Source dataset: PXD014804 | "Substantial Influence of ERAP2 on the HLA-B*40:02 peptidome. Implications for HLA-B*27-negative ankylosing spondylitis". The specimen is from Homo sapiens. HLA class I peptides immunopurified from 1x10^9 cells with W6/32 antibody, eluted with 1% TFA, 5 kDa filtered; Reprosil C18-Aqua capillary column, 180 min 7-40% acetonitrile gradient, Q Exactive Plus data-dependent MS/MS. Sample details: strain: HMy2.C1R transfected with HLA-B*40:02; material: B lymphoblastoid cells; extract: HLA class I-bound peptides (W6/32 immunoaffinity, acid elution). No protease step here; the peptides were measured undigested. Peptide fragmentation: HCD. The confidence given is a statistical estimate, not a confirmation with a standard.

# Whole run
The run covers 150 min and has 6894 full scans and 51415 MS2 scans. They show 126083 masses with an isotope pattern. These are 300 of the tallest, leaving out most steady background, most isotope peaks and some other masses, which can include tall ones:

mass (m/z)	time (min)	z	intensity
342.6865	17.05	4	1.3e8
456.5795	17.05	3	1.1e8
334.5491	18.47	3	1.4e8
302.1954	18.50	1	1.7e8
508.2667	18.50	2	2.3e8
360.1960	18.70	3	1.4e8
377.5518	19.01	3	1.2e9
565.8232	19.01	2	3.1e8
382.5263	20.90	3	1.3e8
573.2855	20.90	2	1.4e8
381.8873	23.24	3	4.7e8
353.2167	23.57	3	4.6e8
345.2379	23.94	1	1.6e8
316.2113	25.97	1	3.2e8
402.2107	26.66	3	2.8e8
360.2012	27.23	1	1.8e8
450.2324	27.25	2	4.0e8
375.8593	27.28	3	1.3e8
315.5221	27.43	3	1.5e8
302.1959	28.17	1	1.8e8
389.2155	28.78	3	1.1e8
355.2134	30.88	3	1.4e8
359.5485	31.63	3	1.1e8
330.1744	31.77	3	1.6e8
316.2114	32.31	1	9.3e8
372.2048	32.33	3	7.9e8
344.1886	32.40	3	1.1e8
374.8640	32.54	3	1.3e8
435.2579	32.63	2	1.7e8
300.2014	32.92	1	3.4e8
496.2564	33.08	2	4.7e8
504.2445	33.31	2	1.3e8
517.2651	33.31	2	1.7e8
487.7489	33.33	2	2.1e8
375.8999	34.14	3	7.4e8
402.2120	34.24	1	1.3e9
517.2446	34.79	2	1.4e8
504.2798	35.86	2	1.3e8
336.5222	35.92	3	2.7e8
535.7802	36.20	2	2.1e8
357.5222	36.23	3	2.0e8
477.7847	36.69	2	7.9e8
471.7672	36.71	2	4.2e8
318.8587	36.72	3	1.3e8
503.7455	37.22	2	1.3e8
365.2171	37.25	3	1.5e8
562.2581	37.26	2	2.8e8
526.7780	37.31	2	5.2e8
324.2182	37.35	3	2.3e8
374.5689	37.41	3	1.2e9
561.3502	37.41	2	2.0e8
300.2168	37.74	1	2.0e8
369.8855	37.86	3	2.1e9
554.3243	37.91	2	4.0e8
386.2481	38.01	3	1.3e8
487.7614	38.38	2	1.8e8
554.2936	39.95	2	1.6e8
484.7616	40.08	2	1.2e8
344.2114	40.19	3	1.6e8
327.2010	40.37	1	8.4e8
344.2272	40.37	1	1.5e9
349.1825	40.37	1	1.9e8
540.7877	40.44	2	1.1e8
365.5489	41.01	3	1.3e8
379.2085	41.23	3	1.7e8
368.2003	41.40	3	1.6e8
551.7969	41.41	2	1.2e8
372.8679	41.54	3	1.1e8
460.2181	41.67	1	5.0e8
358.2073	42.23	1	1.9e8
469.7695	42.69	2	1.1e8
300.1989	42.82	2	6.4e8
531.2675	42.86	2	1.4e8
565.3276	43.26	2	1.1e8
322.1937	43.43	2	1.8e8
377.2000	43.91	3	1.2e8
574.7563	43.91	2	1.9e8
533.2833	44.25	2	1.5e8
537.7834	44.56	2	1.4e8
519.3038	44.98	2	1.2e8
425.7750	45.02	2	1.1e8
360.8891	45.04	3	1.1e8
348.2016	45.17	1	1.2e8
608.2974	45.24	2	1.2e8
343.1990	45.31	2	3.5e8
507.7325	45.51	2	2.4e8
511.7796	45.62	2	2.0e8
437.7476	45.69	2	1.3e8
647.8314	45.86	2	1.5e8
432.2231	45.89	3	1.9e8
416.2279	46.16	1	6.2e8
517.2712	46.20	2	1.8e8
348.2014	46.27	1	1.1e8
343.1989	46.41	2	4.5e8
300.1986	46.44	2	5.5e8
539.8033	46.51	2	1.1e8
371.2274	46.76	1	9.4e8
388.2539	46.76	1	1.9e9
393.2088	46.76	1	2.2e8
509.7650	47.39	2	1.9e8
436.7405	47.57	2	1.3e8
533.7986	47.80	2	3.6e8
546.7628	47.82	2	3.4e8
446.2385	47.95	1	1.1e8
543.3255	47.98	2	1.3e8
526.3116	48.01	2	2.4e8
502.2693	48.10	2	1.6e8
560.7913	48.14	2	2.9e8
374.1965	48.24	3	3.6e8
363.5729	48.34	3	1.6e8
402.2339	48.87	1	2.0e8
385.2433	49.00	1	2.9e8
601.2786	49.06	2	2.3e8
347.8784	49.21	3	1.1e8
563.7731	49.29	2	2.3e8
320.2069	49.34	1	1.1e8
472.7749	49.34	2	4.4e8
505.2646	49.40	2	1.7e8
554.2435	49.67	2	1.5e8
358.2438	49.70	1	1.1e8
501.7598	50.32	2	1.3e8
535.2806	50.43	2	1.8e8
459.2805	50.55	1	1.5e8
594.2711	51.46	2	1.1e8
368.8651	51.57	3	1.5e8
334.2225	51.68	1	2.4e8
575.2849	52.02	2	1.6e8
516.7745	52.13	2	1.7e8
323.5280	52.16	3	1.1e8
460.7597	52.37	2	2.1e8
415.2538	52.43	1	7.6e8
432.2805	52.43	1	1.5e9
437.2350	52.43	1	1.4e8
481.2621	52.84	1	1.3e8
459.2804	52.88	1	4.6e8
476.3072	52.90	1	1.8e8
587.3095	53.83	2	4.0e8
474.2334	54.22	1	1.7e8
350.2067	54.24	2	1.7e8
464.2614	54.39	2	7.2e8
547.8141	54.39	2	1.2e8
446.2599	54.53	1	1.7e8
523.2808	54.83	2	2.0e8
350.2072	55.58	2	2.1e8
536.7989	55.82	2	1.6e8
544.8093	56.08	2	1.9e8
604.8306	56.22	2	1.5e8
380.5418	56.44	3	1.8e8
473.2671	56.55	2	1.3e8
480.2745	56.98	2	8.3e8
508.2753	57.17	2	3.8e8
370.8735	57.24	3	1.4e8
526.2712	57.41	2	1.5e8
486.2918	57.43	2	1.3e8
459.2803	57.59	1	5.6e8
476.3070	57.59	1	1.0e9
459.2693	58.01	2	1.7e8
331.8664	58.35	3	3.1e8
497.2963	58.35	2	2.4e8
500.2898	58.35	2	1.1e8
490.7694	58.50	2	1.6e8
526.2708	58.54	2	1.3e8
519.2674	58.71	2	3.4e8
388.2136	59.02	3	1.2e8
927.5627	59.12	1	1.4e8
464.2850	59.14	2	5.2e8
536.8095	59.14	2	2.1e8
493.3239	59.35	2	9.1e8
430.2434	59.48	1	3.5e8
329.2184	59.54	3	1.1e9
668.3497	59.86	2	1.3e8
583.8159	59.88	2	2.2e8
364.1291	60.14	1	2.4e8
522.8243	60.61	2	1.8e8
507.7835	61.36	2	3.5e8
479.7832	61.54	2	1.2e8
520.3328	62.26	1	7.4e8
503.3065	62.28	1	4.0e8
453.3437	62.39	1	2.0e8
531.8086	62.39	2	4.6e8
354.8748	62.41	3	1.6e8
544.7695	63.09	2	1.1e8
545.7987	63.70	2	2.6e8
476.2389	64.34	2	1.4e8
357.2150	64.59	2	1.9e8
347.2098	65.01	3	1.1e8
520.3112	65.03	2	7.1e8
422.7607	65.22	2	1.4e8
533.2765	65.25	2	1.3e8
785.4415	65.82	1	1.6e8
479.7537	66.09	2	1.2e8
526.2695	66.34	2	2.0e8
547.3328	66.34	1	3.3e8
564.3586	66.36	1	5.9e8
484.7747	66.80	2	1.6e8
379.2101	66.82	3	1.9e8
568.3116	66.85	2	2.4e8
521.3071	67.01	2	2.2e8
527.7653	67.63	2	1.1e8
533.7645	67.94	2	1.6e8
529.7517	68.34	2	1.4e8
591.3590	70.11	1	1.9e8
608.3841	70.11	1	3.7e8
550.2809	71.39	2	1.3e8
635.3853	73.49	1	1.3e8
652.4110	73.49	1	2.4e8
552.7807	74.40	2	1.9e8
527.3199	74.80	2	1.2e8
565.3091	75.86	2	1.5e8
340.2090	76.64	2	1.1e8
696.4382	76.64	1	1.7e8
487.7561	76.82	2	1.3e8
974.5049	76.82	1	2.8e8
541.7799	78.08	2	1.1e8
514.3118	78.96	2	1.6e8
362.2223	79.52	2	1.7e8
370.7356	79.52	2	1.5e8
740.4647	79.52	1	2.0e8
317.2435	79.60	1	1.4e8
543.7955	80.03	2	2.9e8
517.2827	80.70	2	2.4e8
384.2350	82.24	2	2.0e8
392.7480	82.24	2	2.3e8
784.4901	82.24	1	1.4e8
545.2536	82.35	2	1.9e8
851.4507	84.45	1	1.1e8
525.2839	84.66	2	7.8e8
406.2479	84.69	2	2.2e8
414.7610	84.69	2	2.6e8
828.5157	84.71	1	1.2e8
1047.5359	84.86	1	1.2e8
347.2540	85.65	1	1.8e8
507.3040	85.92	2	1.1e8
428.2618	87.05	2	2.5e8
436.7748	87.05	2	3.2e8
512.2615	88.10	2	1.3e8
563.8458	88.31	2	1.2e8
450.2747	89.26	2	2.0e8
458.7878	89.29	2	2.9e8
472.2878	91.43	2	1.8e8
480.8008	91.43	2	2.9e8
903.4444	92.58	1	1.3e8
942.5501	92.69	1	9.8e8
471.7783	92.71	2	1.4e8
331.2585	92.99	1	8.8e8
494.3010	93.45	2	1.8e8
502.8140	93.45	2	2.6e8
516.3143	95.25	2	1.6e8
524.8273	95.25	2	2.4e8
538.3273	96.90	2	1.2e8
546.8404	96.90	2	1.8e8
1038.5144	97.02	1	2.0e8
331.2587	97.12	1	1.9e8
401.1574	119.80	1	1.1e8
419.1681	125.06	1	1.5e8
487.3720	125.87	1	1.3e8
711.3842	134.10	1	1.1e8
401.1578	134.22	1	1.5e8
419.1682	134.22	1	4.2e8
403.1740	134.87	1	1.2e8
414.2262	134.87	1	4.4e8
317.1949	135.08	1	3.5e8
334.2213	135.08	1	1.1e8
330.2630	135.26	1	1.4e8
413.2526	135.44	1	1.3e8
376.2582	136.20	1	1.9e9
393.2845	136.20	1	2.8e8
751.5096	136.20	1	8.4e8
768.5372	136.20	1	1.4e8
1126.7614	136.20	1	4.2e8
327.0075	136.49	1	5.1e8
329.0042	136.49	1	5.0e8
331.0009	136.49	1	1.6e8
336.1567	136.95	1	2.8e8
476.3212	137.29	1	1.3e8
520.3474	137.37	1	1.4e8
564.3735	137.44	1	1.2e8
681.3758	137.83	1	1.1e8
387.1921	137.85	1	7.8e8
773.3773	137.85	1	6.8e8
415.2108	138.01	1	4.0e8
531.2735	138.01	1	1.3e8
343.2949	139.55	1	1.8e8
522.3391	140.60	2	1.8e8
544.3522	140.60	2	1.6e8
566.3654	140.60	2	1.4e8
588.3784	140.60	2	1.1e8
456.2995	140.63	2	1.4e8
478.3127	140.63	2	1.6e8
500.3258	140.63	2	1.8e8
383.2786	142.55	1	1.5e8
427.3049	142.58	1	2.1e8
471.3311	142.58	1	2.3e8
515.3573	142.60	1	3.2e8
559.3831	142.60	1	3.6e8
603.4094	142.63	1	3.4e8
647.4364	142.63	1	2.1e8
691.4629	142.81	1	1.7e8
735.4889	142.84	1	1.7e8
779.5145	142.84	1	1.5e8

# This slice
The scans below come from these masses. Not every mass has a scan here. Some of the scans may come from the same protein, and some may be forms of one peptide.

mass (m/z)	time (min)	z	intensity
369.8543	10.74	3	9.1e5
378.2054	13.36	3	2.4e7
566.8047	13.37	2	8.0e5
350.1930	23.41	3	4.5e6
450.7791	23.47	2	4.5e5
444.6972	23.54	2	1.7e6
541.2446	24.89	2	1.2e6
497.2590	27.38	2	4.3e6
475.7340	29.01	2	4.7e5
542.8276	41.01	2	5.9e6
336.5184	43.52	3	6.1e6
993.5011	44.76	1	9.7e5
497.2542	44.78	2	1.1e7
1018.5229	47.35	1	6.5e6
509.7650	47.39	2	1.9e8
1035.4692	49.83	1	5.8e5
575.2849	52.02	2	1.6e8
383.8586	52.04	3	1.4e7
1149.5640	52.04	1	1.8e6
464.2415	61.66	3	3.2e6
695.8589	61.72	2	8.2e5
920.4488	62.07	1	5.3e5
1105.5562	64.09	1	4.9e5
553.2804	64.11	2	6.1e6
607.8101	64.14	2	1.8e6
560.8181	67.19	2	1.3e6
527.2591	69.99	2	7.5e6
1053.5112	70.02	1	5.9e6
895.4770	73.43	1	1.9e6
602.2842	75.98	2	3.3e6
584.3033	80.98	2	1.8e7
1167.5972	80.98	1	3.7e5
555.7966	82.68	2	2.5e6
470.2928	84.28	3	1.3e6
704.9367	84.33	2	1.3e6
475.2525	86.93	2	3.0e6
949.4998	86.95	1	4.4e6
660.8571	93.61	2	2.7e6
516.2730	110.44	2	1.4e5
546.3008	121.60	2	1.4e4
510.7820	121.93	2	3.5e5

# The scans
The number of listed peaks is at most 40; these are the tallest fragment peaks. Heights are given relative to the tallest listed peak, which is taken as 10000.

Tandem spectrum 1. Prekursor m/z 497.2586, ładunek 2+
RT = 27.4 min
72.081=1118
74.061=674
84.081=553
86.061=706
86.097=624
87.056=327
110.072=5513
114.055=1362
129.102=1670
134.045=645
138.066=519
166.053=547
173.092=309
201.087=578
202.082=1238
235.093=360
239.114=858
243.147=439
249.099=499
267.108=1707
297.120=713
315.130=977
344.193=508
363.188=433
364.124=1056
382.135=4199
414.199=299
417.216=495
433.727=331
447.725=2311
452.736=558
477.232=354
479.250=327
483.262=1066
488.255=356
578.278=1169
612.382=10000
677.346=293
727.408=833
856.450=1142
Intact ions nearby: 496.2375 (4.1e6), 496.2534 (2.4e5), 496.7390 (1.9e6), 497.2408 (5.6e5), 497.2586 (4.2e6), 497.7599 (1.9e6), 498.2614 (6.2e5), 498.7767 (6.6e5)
Assignments: {"72.081": "imm V", "110.072": "imm H", "239.114": "a2", "249.099": "b2-H2O", "267.108": "b2", "364.124": "b3-H2O", "382.135": "b3", "417.216": "b7^2", "452.736": "b8^2", "488.255": "precursor-H2O^2", "612.382": "y6", "727.408": "y7", "856.450": "y8"}
Possible peptides: {"HEDPRVVAA": 0.99}

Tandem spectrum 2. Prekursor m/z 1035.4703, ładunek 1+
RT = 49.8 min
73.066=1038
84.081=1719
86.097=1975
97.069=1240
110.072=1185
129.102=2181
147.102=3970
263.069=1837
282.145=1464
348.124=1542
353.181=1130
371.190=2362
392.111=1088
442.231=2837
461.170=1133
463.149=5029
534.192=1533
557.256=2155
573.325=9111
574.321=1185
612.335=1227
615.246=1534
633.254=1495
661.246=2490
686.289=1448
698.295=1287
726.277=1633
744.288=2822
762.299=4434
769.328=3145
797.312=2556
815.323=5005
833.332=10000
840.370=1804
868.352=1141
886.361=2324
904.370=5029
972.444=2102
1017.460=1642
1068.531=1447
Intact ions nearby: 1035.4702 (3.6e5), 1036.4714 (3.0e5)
Assignments: {"86.097": "imm L/I", "263.069": "internal-M[Oxidation]D", "348.124": "b3", "371.190": "internal-PTTA", "392.111": "internal-EM[Oxidation]D", "442.231": "internal-PTTAA", "461.170": "internal-M[Oxidation]DPT", "463.149": "b4", "573.325": "y6", "633.254": "a6", "661.246": "b6", "698.295": "b7-CH4SO", "744.288": "b7-H2O", "762.299": "b7", "815.323": "b8-H2O", "833.332": "b8", "840.370": "b9-CH4SO", "886.361": "b9-H2O", "904.370": "b9", "1017.460": "precursor-H2O"}
Possible peptides: {"AEM[Oxidation]DPTTAAL": 0.99}

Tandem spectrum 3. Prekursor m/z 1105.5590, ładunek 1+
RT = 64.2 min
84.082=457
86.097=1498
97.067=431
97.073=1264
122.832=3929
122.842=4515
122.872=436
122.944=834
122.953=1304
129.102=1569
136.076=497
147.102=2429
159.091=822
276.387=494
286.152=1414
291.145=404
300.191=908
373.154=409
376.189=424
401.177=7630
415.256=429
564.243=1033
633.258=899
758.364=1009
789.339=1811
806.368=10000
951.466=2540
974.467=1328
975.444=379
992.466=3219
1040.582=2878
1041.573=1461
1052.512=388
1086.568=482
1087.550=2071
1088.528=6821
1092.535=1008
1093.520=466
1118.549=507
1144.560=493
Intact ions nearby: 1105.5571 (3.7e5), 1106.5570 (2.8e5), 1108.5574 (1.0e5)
Assignments: {"86.097": "imm L/I", "136.076": "imm Y", "286.152": "b2", "300.191": "y3", "401.177": "b3", "564.243": "b4", "789.339": "b6-NH3", "806.368": "b6", "974.467": "b8", "1087.550": "precursor-H2O", "1088.528": "precursor-NH3"}
Possible peptides: {"REDYIEPAL": 0.90}

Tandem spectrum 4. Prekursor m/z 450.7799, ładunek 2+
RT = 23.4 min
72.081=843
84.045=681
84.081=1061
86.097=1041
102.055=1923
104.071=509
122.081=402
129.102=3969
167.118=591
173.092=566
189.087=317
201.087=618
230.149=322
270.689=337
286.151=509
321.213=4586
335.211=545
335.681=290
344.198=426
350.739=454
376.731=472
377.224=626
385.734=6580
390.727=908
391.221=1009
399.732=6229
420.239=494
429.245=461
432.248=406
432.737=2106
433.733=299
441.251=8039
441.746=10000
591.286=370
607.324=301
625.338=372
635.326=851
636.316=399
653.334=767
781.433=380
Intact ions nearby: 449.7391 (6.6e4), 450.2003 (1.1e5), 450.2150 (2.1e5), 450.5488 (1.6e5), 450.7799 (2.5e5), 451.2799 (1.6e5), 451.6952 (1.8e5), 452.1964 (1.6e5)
Assignments: {"72.081": "imm V", "84.045": "imm E-H2O", "84.081": "imm K-NH3", "86.097": "imm L/I", "102.055": "imm E", "173.092": "a2", "201.087": "b2", "350.739": "y7^2"}
Possible peptides: {"AEAVKKAAL": 0.35, "something unlisted": 0.65}

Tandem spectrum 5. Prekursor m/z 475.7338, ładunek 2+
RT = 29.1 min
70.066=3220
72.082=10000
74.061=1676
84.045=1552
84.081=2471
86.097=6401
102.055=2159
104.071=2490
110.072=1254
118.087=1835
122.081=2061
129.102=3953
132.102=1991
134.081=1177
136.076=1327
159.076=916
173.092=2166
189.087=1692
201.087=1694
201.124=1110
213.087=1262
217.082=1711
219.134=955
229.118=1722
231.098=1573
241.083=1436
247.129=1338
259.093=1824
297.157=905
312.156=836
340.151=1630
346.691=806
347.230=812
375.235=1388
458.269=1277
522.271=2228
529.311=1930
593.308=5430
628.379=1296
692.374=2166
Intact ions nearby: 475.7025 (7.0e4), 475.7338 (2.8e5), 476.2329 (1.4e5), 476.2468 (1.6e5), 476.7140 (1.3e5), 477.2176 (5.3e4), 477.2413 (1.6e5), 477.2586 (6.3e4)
Assignments: {"72.082": "imm V", "74.061": "imm T", "84.045": "imm E-H2O", "102.055": "a1", "118.087": "y1", "201.124": "y2-H2O", "219.134": "y2", "229.118": "internal-EV", "231.098": "a2", "241.083": "b2-H2O", "259.093": "b2", "297.157": "y5^2", "340.151": "b3-H2O", "346.691": "y6^2", "375.235": "y3", "522.271": "y4", "529.311": "y5-CH4SO", "593.308": "y5", "628.379": "y6-CH4SO", "692.374": "y6"}
Possible peptides: {"EEVAM[Oxidation]RTV": 0.99}

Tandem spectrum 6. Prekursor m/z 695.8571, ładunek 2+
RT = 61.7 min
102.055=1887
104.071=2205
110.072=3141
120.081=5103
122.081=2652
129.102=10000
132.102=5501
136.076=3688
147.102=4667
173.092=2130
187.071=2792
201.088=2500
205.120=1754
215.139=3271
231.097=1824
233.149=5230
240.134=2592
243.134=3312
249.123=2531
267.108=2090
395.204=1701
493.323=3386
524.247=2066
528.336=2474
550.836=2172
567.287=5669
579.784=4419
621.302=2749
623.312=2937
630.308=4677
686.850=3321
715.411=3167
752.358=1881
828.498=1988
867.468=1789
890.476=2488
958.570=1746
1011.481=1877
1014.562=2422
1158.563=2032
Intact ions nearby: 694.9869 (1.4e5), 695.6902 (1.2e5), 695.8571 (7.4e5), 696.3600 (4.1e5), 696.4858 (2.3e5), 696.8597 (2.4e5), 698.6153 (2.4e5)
Assignments: {"102.055": "imm E", "110.072": "imm H", "120.081": "imm F", "132.102": "y1", "215.139": "y2-H2O", "233.149": "y2", "240.134": "b2-H2O", "249.123": "internal-FT", "267.108": "internal-EH", "395.204": "b3", "524.247": "b4", "567.287": "y9^2", "579.784": "b9^2", "621.302": "b10-H2O^2", "623.312": "b5", "630.308": "b10^2", "686.850": "precursor-H2O^2", "752.358": "b6", "867.468": "y7", "1158.563": "b9"}
Possible peptides: {"KEHEVEKMFTL": 0.99}

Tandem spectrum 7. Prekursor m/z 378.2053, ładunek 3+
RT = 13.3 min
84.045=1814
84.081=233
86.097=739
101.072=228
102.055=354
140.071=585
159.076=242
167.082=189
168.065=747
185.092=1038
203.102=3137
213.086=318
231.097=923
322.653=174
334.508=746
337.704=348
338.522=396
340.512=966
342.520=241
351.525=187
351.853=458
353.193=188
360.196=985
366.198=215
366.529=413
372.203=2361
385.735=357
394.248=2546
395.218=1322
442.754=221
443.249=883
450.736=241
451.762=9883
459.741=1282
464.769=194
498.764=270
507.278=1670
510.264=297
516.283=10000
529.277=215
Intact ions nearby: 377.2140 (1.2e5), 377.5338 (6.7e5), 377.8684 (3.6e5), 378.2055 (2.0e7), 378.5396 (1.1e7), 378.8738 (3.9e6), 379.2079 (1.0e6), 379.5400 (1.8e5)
Assignments: {"84.045": "imm E-H2O", "84.081": "imm K-NH3", "86.097": "imm L/I", "102.055": "imm E", "203.102": "a2", "213.086": "b2-H2O", "231.097": "b2", "372.203": "precursor-H2O^3", "385.735": "y6-NH3^2", "394.248": "y6^2", "442.754": "y7-H2O^2", "443.249": "y7-NH3^2", "450.736": "b7^2", "451.762": "y7^2", "507.278": "y8-H2O^2", "516.283": "y8^2"}
Possible peptides: {"TEDNKRRTL": 0.90}

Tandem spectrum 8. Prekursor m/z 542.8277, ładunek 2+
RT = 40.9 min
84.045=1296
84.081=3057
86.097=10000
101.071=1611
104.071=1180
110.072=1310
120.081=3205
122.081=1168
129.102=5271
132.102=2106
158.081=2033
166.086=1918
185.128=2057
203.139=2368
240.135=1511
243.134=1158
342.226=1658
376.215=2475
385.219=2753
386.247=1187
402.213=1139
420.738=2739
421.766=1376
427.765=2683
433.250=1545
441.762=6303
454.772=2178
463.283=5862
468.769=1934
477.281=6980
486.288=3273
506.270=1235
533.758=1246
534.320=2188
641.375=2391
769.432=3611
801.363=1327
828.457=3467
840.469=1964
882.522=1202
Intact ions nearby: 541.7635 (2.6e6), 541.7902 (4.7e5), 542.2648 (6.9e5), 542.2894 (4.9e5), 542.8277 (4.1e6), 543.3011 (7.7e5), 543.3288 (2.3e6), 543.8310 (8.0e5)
Assignments: {"84.045": "imm E-H2O", "84.081": "imm K-NH3", "86.097": "imm L/I", "101.071": "imm Q", "132.102": "y1", "185.128": "y2-H2O", "203.139": "y2", "243.134": "b2", "376.215": "b6-H2O^2", "385.219": "b6^2", "421.766": "y7^2", "433.250": "b7-NH3^2", "441.762": "b7^2", "468.769": "b8-NH3^2", "477.281": "b8^2", "486.288": "y8^2", "534.320": "precursor-NH3^2", "641.375": "b5", "769.432": "b6", "882.522": "b7"}
Possible peptides: {"IERNKQLAL": 0.99}

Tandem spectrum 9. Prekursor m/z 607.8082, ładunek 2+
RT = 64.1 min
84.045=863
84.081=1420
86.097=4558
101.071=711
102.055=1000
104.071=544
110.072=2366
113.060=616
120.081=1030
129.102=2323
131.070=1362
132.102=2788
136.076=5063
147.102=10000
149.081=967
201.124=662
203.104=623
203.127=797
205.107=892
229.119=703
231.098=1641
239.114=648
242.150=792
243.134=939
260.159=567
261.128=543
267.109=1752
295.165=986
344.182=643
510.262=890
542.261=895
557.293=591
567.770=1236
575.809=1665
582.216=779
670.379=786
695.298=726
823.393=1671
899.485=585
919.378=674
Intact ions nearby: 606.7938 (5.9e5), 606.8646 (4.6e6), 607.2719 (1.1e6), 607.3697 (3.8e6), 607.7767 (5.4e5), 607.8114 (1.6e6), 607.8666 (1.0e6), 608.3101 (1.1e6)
Assignments: {"84.045": "imm E-H2O", "84.081": "imm K-NH3", "86.097": "imm L/I", "102.055": "imm E", "110.072": "imm H", "132.102": "y1", "239.114": "a2", "267.109": "b2", "542.261": "b9^2", "575.809": "precursor-CH4SO^2", "582.216": "b5", "695.298": "b6", "823.393": "b7"}
Possible peptides: {"HEAEDLKM[Oxidation]LI": 0.99}

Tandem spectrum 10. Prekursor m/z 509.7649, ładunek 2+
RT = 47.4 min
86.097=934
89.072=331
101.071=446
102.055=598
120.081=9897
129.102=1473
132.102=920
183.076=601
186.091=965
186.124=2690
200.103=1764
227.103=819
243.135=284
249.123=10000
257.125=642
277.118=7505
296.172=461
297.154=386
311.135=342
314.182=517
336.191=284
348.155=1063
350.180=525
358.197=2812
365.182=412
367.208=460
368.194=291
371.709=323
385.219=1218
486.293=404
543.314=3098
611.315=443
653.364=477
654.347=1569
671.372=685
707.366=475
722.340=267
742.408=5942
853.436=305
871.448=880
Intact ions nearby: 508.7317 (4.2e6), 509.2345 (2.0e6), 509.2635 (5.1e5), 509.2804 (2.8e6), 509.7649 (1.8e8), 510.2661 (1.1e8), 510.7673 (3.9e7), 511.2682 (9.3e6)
Assignments: {"86.097": "imm L/I", "101.071": "imm Q", "102.055": "imm E", "120.081": "imm F", "132.102": "y1", "186.124": "internal-GK", "200.103": "internal-AQ", "227.103": "internal-PE", "243.135": "y2-H2O", "249.123": "a2", "257.125": "internal-AQG", "277.118": "b2", "314.182": "internal-QGK", "336.191": "y6^2", "348.155": "b3", "358.197": "y3", "371.709": "y7^2", "385.219": "internal-AQGK", "486.293": "y4", "543.314": "y5", "653.364": "y6-H2O", "654.347": "y6-NH3", "671.372": "y6", "742.408": "y7", "853.436": "y8-H2O", "871.448": "y8"}
Possible peptides: {"FEAQGKPEL": 0.99}

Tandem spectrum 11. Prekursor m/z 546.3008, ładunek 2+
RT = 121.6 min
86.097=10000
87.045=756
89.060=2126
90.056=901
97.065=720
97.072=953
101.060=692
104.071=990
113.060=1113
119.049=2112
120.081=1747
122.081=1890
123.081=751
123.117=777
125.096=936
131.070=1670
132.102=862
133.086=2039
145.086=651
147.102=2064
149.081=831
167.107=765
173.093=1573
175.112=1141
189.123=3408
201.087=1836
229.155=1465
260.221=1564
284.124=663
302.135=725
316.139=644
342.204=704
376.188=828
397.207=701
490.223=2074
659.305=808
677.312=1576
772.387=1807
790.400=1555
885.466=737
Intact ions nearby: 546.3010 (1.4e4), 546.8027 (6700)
Assignments: {"86.097": "imm L/I", "90.056": "y1", "120.081": "imm F", "173.093": "a2", "189.123": "y2", "201.087": "b2", "284.124": "b3-H2O", "302.135": "b3", "342.204": "internal-DIL", "376.188": "internal-LFD", "397.207": "b4-H2O", "659.305": "b6-H2O", "677.312": "b6", "772.387": "b7-H2O", "790.400": "b7", "885.466": "b8-H2O"}
Possible peptides: {"AETLFDILVA": 0.99}

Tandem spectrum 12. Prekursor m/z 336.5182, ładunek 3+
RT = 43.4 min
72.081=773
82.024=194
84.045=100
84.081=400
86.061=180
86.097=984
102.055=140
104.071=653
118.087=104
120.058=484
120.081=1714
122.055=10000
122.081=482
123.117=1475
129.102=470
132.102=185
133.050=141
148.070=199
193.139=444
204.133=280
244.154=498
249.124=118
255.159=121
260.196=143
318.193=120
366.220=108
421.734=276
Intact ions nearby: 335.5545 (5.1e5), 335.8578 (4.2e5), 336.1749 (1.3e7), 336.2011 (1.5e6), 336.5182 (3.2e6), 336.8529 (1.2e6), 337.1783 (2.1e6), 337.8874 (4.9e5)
Assignments: {"72.081": "imm V", "84.045": "imm E-H2O", "84.081": "imm K-NH3", "86.097": "imm L/I", "102.055": "imm E", "120.081": "imm F", "132.102": "y1", "249.124": "a2", "260.196": "y2", "366.220": "y6^2", "421.734": "y7-H2O^2"}
Possible peptides: {"FEDEVKKL": 0.90}

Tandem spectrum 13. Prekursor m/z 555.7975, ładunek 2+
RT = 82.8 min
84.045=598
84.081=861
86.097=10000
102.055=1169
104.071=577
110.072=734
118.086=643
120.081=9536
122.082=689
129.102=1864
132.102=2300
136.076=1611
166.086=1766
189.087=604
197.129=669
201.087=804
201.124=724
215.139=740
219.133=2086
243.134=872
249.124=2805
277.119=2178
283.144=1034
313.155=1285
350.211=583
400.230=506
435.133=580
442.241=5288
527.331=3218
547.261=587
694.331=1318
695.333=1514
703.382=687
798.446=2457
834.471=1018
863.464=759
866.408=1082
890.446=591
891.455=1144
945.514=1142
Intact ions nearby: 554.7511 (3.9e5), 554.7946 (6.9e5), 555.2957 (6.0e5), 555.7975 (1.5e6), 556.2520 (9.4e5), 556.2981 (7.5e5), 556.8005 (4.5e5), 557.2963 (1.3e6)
Assignments: {"84.045": "imm E-H2O", "84.081": "imm K-NH3", "86.097": "imm L/I", "102.055": "imm E", "120.081": "imm F", "132.102": "y1", "215.139": "internal-EL-CO", "243.134": "internal-EL", "249.124": "a2", "277.119": "b2", "834.471": "y7", "866.408": "b7", "945.514": "y8-H2O"}
Possible peptides: {"FEFAKNELL": 0.90}

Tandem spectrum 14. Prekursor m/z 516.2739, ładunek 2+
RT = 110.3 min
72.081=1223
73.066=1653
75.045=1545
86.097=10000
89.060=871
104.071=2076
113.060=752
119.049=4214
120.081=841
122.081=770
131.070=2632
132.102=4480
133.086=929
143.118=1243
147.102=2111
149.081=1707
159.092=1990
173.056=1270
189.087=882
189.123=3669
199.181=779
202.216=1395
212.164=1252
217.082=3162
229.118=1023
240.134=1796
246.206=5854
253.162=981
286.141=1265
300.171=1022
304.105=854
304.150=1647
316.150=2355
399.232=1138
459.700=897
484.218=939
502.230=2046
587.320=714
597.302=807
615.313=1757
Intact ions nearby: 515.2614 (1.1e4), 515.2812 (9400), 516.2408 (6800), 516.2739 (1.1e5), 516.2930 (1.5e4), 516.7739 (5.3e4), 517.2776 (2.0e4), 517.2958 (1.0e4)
Assignments: {"72.081": "imm V", "86.097": "imm L/I", "132.102": "y1", "159.092": "imm W", "173.056": "internal-DG", "189.087": "a2", "189.123": "y2", "217.082": "b2", "229.118": "internal-EV", "286.141": "y3-H2O", "300.171": "internal-WL", "304.150": "y3", "316.150": "b3", "484.218": "b4-H2O", "502.230": "b4", "587.320": "a5", "597.302": "b5-H2O", "615.313": "b5"}
Possible peptides: {"SEVWLIDGL": 0.99}

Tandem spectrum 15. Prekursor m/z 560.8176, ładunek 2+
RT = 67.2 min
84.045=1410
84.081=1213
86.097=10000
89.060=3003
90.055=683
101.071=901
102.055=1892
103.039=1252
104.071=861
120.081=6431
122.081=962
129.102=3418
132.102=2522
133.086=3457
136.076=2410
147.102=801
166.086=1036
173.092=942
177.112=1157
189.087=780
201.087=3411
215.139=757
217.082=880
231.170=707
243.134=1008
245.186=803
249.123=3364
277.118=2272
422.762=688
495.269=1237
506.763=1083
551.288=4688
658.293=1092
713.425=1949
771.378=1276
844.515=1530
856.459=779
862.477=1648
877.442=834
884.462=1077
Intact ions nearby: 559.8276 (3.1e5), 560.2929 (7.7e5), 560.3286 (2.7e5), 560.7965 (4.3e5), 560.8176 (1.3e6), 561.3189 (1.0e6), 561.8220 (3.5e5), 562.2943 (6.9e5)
Assignments: {"84.045": "imm E-H2O", "84.081": "imm K-NH3", "86.097": "imm L/I", "102.055": "imm E", "120.081": "imm F", "132.102": "y1", "245.186": "y2", "249.123": "a2", "277.118": "b2", "422.762": "y7^2", "495.269": "b8^2", "844.515": "y7"}
Possible peptides: {"FEDEVKKLL": 0.90}

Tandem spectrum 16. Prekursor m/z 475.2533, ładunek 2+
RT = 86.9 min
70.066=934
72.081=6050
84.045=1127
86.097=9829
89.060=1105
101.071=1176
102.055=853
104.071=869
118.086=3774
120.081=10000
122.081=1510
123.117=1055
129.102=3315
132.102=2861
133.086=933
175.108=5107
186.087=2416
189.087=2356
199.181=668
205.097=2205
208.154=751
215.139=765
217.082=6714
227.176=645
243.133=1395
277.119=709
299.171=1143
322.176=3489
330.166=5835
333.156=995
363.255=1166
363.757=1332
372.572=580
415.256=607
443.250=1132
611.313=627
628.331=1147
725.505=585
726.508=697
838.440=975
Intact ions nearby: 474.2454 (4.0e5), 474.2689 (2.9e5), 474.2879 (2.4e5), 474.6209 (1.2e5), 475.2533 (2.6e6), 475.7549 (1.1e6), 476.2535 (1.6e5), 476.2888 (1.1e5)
Assignments: {"72.081": "imm V", "84.045": "imm E-H2O", "86.097": "imm L/I", "101.071": "imm Q", "102.055": "imm E", "118.086": "y1", "120.081": "imm F", "175.108": "y2", "186.087": "internal-GQ", "189.087": "a2", "199.181": "internal-LI-CO", "205.097": "internal-FG", "215.139": "internal-EL-CO", "217.082": "b2", "227.176": "internal-LI", "243.133": "internal-EL", "299.171": "internal-IGQ", "322.176": "y3", "330.166": "b3", "333.156": "internal-GQF", "415.256": "a4", "443.250": "b4", "628.331": "b6"}
Possible peptides: {"SELIGQFGV": 0.99}

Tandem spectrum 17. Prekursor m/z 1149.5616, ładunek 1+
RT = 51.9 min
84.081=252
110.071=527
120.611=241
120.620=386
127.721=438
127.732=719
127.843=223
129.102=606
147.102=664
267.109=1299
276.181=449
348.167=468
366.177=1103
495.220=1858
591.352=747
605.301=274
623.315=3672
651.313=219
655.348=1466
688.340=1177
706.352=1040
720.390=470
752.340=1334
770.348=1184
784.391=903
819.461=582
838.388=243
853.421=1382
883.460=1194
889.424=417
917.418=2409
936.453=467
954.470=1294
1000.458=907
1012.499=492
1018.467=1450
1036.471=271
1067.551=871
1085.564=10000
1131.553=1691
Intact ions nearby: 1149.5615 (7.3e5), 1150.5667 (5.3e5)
Assignments: {"84.081": "imm K-NH3", "110.071": "imm H", "267.109": "b2", "366.177": "b3", "495.220": "b4", "591.352": "y5-CH4SO", "605.301": "b5-H2O", "623.315": "b5", "655.348": "y5", "706.352": "b6-CH4SO", "720.390": "y6-CH4SO", "752.340": "b6-H2O", "770.348": "b6", "784.391": "y6", "819.461": "y7-CH4SO", "853.421": "b7-CH4SO", "883.460": "y7", "889.424": "a7", "917.418": "b7", "954.470": "b8-CH4SO", "1000.458": "b8-H2O", "1012.499": "y8", "1018.467": "b8", "1085.564": "precursor-CH4SO", "1131.553": "precursor-H2O"}
Possible peptides: {"HEVEKM[Oxidation]FTL": 0.99}

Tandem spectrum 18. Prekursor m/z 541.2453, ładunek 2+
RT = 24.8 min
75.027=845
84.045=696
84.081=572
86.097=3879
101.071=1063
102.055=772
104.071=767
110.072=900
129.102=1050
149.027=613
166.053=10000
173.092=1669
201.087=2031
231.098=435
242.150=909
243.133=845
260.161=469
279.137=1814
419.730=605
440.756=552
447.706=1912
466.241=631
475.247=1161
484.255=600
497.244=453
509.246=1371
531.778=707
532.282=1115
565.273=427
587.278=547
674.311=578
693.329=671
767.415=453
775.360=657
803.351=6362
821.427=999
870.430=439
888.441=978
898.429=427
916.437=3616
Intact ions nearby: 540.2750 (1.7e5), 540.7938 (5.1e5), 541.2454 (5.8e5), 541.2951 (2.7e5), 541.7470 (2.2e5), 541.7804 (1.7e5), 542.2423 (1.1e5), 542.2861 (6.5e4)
Assignments: {"84.045": "imm E-H2O", "86.097": "imm L/I", "102.055": "imm E", "166.053": "y1", "231.098": "b2", "243.133": "internal-EI", "279.137": "y2", "509.246": "precursor-CH4SO^2", "587.278": "b5", "674.311": "b6", "775.360": "a7", "803.351": "b7", "888.441": "a8", "898.429": "b8-H2O", "916.437": "b8"}
Possible peptides: {"TEREASEIM[Oxidation]": 0.99}
Likely also present: AELNHQKQL, 2+, precursor 540.79. Ions: b2 201.087, y2 260.161, b5 565.273, b6 693.329, y6 767.415, b7 821.427

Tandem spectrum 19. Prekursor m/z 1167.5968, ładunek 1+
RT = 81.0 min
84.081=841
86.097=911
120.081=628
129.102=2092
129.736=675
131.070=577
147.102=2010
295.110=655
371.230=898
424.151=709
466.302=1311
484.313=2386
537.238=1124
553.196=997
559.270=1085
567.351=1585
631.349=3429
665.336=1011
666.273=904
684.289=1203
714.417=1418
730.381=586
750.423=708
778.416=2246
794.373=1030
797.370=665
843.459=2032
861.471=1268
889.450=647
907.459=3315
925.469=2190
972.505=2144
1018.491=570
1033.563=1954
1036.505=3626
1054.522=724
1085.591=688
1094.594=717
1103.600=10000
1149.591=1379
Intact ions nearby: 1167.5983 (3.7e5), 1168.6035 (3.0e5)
Assignments: {"84.081": "imm K-NH3", "86.097": "imm L/I", "120.081": "imm F", "295.110": "internal-M[Oxidation]F", "371.230": "b3", "424.151": "internal-M[Oxidation]FE", "466.302": "b4-H2O", "484.313": "b4", "537.238": "internal-LM[Oxidation]FE", "553.196": "internal-M[Oxidation]FEE", "567.351": "b5-CH4SO", "631.349": "b5", "666.273": "y5-H2O", "684.289": "y5", "714.417": "b6-CH4SO", "750.423": "a6", "778.416": "b6", "797.370": "y6", "843.459": "b7-CH4SO", "861.471": "y7-CH4SO", "889.450": "b7-H2O", "907.459": "b7", "925.469": "y7", "972.505": "b8-CH4SO", "1018.491": "b8-H2O", "1036.505": "b8", "1054.522": "y8", "1103.600": "precursor-CH4SO", "1149.591": "precursor-H2O"}
Possible peptides: {"LEKLM[Oxidation]FEEL": 0.99}

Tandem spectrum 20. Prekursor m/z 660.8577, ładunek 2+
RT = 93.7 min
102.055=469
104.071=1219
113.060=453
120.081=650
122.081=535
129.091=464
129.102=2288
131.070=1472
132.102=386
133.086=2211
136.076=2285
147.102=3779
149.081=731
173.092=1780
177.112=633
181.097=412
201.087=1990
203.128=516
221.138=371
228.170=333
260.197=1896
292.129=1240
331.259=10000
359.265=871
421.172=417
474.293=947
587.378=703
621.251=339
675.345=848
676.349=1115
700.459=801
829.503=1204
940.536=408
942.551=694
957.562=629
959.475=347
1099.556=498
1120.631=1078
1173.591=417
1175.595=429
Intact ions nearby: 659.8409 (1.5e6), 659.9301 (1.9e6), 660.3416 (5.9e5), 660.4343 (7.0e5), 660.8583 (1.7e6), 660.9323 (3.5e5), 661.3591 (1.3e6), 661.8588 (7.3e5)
Assignments: {"102.055": "imm E", "132.102": "y1", "136.076": "imm Y", "173.092": "a2", "201.087": "b2", "260.197": "y2", "359.265": "y3", "421.172": "internal-EYQ", "474.293": "y4", "587.378": "y5", "621.251": "b5", "700.459": "y6", "829.503": "y7", "940.536": "y8-NH3", "957.562": "y8", "1120.631": "y9"}
Possible peptides: {"AEYQELLDVKL": 0.99}

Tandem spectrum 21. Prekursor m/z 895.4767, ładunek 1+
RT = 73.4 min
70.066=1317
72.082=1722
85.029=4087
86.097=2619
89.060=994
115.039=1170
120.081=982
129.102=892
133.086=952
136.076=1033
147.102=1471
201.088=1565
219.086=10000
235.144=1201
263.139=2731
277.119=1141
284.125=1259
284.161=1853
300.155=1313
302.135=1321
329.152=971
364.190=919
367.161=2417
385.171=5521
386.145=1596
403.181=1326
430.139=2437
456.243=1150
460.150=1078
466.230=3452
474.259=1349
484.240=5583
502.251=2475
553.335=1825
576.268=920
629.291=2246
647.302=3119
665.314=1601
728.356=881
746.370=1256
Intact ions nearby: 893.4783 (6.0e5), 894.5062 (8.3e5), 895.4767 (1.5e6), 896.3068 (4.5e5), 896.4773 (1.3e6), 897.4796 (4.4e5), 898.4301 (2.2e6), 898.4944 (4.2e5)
Assignments: {"72.082": "imm V", "86.097": "imm L/I", "136.076": "imm Y", "201.088": "b2", "302.135": "b3", "364.190": "internal-TVY", "385.171": "b4-H2O", "403.181": "b4", "474.259": "a5", "484.240": "b5-H2O", "502.251": "b5", "647.302": "b6-H2O", "665.314": "b6", "746.370": "b7-H2O"}
Possible peptides: {"AETTVYVI": 0.95}

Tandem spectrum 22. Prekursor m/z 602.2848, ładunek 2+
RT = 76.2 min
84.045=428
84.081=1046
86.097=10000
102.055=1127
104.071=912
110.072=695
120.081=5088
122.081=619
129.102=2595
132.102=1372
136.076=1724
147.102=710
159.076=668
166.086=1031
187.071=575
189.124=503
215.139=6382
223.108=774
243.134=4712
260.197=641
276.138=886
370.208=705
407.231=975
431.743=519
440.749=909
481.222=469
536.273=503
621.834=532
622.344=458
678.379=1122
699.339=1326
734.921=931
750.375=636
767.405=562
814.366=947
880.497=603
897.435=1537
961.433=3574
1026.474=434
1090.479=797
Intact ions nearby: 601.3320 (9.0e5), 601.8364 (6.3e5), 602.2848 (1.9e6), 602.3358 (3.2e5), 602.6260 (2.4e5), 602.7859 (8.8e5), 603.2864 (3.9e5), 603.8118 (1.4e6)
Assignments: {"84.045": "imm E-H2O", "84.081": "imm K-NH3", "86.097": "imm L/I", "102.055": "imm E", "120.081": "imm F", "132.102": "y1", "136.076": "imm Y", "215.139": "a2", "243.134": "b2", "260.197": "y2", "276.138": "internal-M[Oxidation]K", "407.231": "y3", "481.222": "y7^2", "536.273": "y4", "699.339": "y5", "814.366": "y6", "897.435": "y7-CH4SO", "961.433": "y7", "1026.474": "y8-CH4SO", "1090.479": "y8"}
Possible peptides: {"LEFDYEM[Oxidation]KL": 0.99}

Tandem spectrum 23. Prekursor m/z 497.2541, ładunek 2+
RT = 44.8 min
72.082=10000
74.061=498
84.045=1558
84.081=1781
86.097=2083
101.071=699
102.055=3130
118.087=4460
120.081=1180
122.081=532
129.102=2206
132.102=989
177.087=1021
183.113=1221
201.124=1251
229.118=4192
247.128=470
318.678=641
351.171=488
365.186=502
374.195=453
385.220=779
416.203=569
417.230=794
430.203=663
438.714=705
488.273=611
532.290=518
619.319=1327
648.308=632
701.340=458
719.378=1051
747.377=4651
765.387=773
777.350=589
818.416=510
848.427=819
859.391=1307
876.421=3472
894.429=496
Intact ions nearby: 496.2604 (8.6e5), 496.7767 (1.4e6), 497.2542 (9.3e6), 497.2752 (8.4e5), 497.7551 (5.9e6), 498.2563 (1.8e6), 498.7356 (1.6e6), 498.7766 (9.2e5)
Assignments: {"72.082": "imm V", "84.045": "imm E-H2O", "101.071": "imm Q", "102.055": "imm E", "118.087": "y1", "120.081": "imm F", "201.124": "a2", "229.118": "b2", "247.128": "y2", "365.186": "b6-H2O^2", "374.195": "b6^2", "385.220": "b3", "430.203": "b7-NH3^2", "438.714": "b7^2", "532.290": "b4", "619.319": "b5", "719.378": "a6", "747.377": "b6", "765.387": "y6", "848.427": "a7", "859.391": "b7-NH3", "876.421": "b7", "894.429": "y7"}
Possible peptides: {"VERFSQEV": 0.99}

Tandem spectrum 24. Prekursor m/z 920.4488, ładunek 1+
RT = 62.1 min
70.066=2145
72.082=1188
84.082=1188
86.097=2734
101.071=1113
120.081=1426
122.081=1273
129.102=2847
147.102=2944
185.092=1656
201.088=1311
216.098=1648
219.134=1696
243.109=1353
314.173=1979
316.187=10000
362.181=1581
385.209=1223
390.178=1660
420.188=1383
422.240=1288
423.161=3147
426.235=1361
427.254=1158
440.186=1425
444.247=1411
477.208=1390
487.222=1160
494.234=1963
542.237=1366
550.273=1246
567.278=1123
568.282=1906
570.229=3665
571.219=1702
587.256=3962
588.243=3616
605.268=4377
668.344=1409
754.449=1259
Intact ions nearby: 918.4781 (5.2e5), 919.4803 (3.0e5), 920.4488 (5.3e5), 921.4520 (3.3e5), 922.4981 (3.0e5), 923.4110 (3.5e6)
Assignments: {"70.066": "imm P", "86.097": "imm L/I", "101.071": "imm Q", "120.081": "imm F", "185.092": "internal-PS", "216.098": "internal-SQ", "219.134": "y2", "243.109": "b3", "316.187": "y3", "362.181": "a4", "390.178": "b4", "420.188": "internal-QGFS", "426.235": "y4-H2O", "444.247": "y4", "477.208": "b5", "587.256": "b6-H2O", "588.243": "b6-NH3", "605.268": "b6"}
Possible peptides: {"GQGFSQPSL": 0.95}

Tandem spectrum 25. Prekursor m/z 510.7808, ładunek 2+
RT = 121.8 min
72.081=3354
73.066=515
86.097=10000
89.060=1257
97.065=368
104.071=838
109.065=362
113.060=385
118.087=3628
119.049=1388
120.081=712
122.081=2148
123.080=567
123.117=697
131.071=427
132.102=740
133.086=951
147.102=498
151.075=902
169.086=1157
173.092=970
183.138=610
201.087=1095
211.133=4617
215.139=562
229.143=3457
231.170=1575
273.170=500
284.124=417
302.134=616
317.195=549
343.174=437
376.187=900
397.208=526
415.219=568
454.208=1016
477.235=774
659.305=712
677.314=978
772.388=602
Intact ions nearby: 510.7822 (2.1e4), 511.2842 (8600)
Relative to scan 11, the neutral mass is about 71.04 Da lighter. The peaks in common include that scan's b2, b3 and b6. Moved by the same mass: that scan's y2 to 118.087 (y1 here).
Assignments: {"72.081": "imm V", "86.097": "imm L/I", "118.087": "y1", "120.081": "imm F", "173.092": "a2", "201.087": "b2", "215.139": "internal-TL", "231.170": "y2", "284.124": "b3-H2O", "302.134": "b3", "376.187": "internal-LFD", "397.208": "b4-H2O", "415.219": "b4", "477.235": "internal-TLFD", "659.305": "b6-H2O", "677.314": "b6", "772.388": "b7-H2O"}
Possible peptides: {"AETLFDILV": 0.90}

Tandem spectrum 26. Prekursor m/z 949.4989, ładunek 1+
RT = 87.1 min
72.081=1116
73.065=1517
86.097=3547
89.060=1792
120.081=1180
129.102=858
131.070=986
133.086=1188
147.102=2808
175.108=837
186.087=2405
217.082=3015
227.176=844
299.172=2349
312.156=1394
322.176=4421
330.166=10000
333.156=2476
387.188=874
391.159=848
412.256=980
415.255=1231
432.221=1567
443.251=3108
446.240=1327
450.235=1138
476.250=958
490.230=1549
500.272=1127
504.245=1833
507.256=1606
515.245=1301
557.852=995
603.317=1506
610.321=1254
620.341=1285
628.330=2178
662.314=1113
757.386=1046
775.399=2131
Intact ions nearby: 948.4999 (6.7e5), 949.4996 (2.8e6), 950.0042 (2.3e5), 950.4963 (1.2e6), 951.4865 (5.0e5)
The same neutral mass as scan 16, at another charge and at about the same time. The peaks in common include scan 16's b2, b3, b4, b6, y2 and y3.
Assignments: {"72.081": "imm V", "86.097": "imm L/I", "120.081": "imm F", "175.108": "y2", "186.087": "internal-GQ", "217.082": "b2", "227.176": "internal-LI", "299.172": "internal-IGQ", "322.176": "y3", "330.166": "b3", "333.156": "internal-GQF", "412.256": "internal-LIGQ", "415.255": "a4", "432.221": "y4-H2O", "443.251": "b4", "446.240": "internal-IGQF", "450.235": "y4", "490.230": "y5-NH3", "500.272": "b5", "507.256": "y5", "603.317": "y6-NH3", "610.321": "b6-H2O", "620.341": "y6", "628.330": "b6", "757.386": "b7-H2O", "775.399": "b7"}
Possible peptides: {"SELIGQFGV": 0.99}

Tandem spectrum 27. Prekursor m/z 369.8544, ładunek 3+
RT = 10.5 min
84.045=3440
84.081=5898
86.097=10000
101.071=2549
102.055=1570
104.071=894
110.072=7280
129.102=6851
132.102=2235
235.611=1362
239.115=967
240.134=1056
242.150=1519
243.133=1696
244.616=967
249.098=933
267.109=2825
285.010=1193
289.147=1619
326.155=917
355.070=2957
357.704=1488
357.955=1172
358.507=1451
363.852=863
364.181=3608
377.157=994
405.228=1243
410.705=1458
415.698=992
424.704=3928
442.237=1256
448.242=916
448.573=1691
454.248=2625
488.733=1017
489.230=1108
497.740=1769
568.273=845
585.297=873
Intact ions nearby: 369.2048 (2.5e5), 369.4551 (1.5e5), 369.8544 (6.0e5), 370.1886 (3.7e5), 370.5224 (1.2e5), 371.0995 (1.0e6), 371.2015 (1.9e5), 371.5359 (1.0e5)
Assignments: {"84.045": "imm E-H2O", "84.081": "imm K-NH3", "86.097": "imm L/I", "101.071": "imm Q", "102.055": "imm E", "110.072": "imm H", "132.102": "y1", "239.115": "a2", "242.150": "y2-H2O", "243.133": "y2-NH3", "249.098": "b2-H2O", "267.109": "b2", "363.852": "precursor-H2O^3", "364.181": "precursor-NH3^3", "377.157": "b3-H2O", "415.698": "b7-H2O^2", "424.704": "b7^2", "488.733": "b8^2", "489.230": "b8^2+i", "568.273": "y5-NH3", "585.297": "y5"}
Possible peptides: {"HEQKTSHQL": 0.90}

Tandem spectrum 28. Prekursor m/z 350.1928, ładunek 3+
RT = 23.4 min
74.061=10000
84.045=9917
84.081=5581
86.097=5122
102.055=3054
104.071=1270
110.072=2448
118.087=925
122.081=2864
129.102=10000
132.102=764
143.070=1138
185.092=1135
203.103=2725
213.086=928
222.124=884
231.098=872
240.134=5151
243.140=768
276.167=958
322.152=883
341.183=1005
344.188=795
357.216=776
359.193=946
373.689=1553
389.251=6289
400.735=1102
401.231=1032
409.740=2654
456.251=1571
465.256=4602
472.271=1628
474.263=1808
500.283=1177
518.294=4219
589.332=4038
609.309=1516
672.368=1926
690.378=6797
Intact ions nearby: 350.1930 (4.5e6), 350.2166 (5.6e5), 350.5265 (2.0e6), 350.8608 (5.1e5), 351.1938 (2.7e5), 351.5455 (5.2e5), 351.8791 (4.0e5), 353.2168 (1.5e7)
Assignments: {"74.061": "a1", "84.045": "imm E-H2O", "84.081": "imm K-NH3", "86.097": "imm L/I", "102.055": "imm E", "132.102": "y1", "203.103": "a2", "213.086": "b2-H2O", "231.098": "b2", "322.152": "b6-NH3^2", "341.183": "b3-H2O", "344.188": "precursor-H2O^3", "359.193": "b3", "389.251": "y3", "400.735": "y7-H2O^2", "401.231": "y7-NH3^2", "409.740": "y7^2", "465.256": "y8-H2O^2", "474.263": "y8^2", "500.283": "y4-H2O", "518.294": "y4", "589.332": "y5", "672.368": "y6-H2O", "690.378": "y6"}
Possible peptides: {"TEKTAETRL": 0.99}

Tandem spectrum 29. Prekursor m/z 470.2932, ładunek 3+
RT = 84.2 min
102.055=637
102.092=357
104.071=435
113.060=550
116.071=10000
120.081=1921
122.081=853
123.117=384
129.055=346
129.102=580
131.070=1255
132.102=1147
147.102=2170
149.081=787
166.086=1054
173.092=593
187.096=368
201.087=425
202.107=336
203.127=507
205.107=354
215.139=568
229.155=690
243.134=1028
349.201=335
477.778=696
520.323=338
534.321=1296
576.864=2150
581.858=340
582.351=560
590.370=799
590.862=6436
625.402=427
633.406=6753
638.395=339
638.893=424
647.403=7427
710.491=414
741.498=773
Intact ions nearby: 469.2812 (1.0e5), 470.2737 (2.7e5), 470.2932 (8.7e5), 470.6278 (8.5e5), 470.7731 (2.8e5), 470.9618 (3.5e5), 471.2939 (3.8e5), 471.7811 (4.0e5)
Assignments: {"102.055": "imm E", "116.071": "y1", "173.092": "internal-TA", "215.139": "internal-EI-CO", "229.155": "y2", "243.134": "internal-EI", "477.778": "b8^2", "534.321": "b9^2", "581.858": "b10-H2O^2", "582.351": "b10-NH3^2", "590.862": "b10^2", "638.395": "b11-H2O^2", "638.893": "b11-NH3^2", "647.403": "b11^2", "710.491": "y6"}
Possible peptides: {"REIQTAVRLLLP": 0.90}

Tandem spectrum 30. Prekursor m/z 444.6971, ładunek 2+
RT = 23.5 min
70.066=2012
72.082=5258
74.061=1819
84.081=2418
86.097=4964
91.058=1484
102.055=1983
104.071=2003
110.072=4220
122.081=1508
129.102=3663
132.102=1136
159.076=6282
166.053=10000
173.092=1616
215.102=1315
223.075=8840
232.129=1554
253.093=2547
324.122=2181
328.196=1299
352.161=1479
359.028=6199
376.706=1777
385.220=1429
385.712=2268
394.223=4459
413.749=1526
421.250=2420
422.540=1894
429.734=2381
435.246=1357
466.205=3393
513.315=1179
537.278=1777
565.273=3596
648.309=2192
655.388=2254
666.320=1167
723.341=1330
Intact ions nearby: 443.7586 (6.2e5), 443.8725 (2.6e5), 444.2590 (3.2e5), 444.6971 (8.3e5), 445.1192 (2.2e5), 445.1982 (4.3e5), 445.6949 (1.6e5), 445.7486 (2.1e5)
Assignments: {"72.082": "imm V", "74.061": "imm T", "102.055": "y1-CH4SO", "110.072": "imm H", "159.076": "y2-CH4SO", "166.053": "y1", "215.102": "internal-DV", "223.075": "y2", "253.093": "b2", "324.122": "y3", "352.161": "b3", "466.205": "b4", "537.278": "a5", "565.273": "b5", "648.309": "b6-H2O", "666.320": "b6", "723.341": "b7"}
Possible peptides: {"HDVNVTGM[Oxidation]": 0.99}

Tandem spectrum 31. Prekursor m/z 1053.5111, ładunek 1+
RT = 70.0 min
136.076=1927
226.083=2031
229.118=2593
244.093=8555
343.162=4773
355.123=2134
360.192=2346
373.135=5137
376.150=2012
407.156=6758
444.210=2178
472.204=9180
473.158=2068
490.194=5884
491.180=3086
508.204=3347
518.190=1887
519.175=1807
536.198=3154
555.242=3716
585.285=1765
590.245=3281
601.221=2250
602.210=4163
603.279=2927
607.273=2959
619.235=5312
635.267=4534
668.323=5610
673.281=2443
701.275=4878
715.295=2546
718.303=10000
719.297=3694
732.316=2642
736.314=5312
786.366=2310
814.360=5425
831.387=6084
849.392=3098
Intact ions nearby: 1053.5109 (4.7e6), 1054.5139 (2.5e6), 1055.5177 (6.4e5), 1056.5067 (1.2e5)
Assignments: {"136.076": "imm Y", "229.118": "b2", "343.162": "b3", "355.123": "internal-ENE-H2O", "373.135": "internal-ENE", "407.156": "internal-NEY", "444.210": "a4", "472.204": "b4", "508.204": "internal-NEYT", "536.198": "internal-ENEY", "607.273": "a5", "635.267": "b5", "718.303": "b6-H2O", "736.314": "b6", "831.387": "b7-H2O", "849.392": "b7"}
Possible peptides: {"VENEYTISV": 0.99}

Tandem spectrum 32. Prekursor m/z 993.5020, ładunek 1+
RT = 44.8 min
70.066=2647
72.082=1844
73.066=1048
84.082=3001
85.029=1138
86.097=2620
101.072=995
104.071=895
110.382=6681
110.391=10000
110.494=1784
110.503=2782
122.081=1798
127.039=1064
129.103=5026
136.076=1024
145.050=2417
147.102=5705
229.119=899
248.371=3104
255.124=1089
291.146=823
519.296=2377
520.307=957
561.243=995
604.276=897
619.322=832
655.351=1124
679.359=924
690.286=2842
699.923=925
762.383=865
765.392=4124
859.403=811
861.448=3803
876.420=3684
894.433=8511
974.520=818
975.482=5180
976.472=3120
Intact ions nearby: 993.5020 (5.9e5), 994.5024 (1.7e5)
The same neutral mass as scan 23, at another charge and at about the same time. The peaks in common include that scan's b2, b5, b7, y6 and y7.
Assignments: {"72.082": "imm V", "101.072": "imm Q", "229.119": "b2", "619.322": "b5", "765.392": "y6", "859.403": "b7-NH3", "876.420": "b7", "894.433": "y7", "976.472": "precursor-NH3"}
Possible peptides: {"VERFSQEV": 0.95}

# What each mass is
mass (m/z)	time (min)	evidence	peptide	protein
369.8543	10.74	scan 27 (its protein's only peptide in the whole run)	HEQKTSHQL	ICE1 (rests on one peptide)
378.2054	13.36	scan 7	TEDNKRRTL	NFYC
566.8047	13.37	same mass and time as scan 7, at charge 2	TEDNKRRTL	NFYC
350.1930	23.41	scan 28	TEKTAETRL	KIF14
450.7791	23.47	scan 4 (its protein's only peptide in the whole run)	AEAVKKAAL (only a guess)	ABCD1, if the peptide is right (rests on one peptide)
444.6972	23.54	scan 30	HDVNVTGM[Oxidation]	GPAA1
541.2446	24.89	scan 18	TEREASEIM[Oxidation]	MAPKAPK2
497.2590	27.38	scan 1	HEDPRVVAA	NIPSNAP3A (or a close relative)
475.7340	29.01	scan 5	EEVAM[Oxidation]RTV	LMNB2
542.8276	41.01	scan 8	IERNKQLAL	TIPIN
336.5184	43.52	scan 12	FEDEVKKL	BZW1
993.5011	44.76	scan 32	VERFSQEV	RRM2 (or a close relative)
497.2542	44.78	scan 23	VERFSQEV	RRM2 (or a close relative)
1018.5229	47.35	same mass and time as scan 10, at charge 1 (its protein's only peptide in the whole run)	FEAQGKPEL	PDRG1 (rests on one peptide)
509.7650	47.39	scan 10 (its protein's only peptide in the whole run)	FEAQGKPEL	PDRG1 (rests on one peptide)
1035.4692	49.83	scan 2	AEM[Oxidation]DPTTAAL	KAT8
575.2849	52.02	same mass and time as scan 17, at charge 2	HEVEKM[Oxidation]FTL	VPS33A
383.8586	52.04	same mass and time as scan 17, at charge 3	HEVEKM[Oxidation]FTL	VPS33A
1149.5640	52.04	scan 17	HEVEKM[Oxidation]FTL	VPS33A
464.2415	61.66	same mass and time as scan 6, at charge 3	KEHEVEKMFTL	VPS33A
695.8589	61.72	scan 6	KEHEVEKMFTL	VPS33A
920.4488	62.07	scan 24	GQGFSQPSL	PREPL
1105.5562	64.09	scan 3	REDYIEPAL	KDM4A
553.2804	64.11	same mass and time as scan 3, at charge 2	REDYIEPAL	KDM4A
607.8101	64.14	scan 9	HEAEDLKM[Oxidation]LI	TIPIN
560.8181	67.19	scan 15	FEDEVKKLL	BZW1
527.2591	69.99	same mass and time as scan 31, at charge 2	VENEYTISV	PIK3AP1
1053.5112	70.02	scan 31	VENEYTISV	PIK3AP1
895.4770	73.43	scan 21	AETTVYVI	PIK3AP1
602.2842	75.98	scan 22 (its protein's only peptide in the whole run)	LEFDYEM[Oxidation]KL	DSCC1 (rests on one peptide)
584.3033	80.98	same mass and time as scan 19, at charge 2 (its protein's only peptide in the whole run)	LEKLM[Oxidation]FEEL	RTCB (rests on one peptide)
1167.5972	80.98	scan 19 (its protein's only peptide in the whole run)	LEKLM[Oxidation]FEEL	RTCB (rests on one peptide)
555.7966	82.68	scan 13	FEFAKNELL	KIF14
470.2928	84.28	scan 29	REIQTAVRLLLP	H2BC11 (or a close relative)
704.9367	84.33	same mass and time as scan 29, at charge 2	REIQTAVRLLLP	H2BC11 (or a close relative)
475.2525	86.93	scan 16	SELIGQFGV	HSP90B1
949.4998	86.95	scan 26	SELIGQFGV	HSP90B1
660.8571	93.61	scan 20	AEYQELLDVKL	LMNB2
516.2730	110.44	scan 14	SEVWLIDGL	PREPL
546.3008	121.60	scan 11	AETLFDILVA	BZW1
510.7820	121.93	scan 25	AETLFDILV	BZW1

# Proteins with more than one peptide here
- Scans 5 and 20: 2 peptides of Lamin-B2 (LMNB2, Q03252). These scans cover residues 372-382 and 570-577 of its 620 residues.
- Scans 6 and 17: 2 peptides of Vacuolar protein sorting-associated protein 33A (VPS33A, Q96AX1). These scans cover residues 56-66 of its 596 residues.
- Scans 8 and 9: 2 peptides of TIMELESS-interacting protein (TIPIN, Q9BVW5). These scans cover residues 95-104 and 203-211 of its 301 residues.
- Scans 11, 12, 15 and 25: 4 peptides of eIF5-mimic protein 2 (BZW1, Q7L1Q6). These scans cover residues 67-76 and 128-136 of its 419 residues.
- Scans 13 and 28: 2 peptides of Kinesin-like protein KIF14 (KIF14, Q15058). These scans cover residues 111-119 and 924-932 of its 1648 residues.
- Scans 14 and 24: 2 peptides of Prolyl endopeptidase-like (PREPL, Q4J6C6). These scans cover residues 275-283 and 544-552 of its 727 residues.
- Scans 21 and 31: 2 peptides of Phosphoinositide 3-kinase adapter protein 1 (PIK3AP1, Q6ZUJ8). These scans cover residues 190-197 and 226-234 of its 805 residues.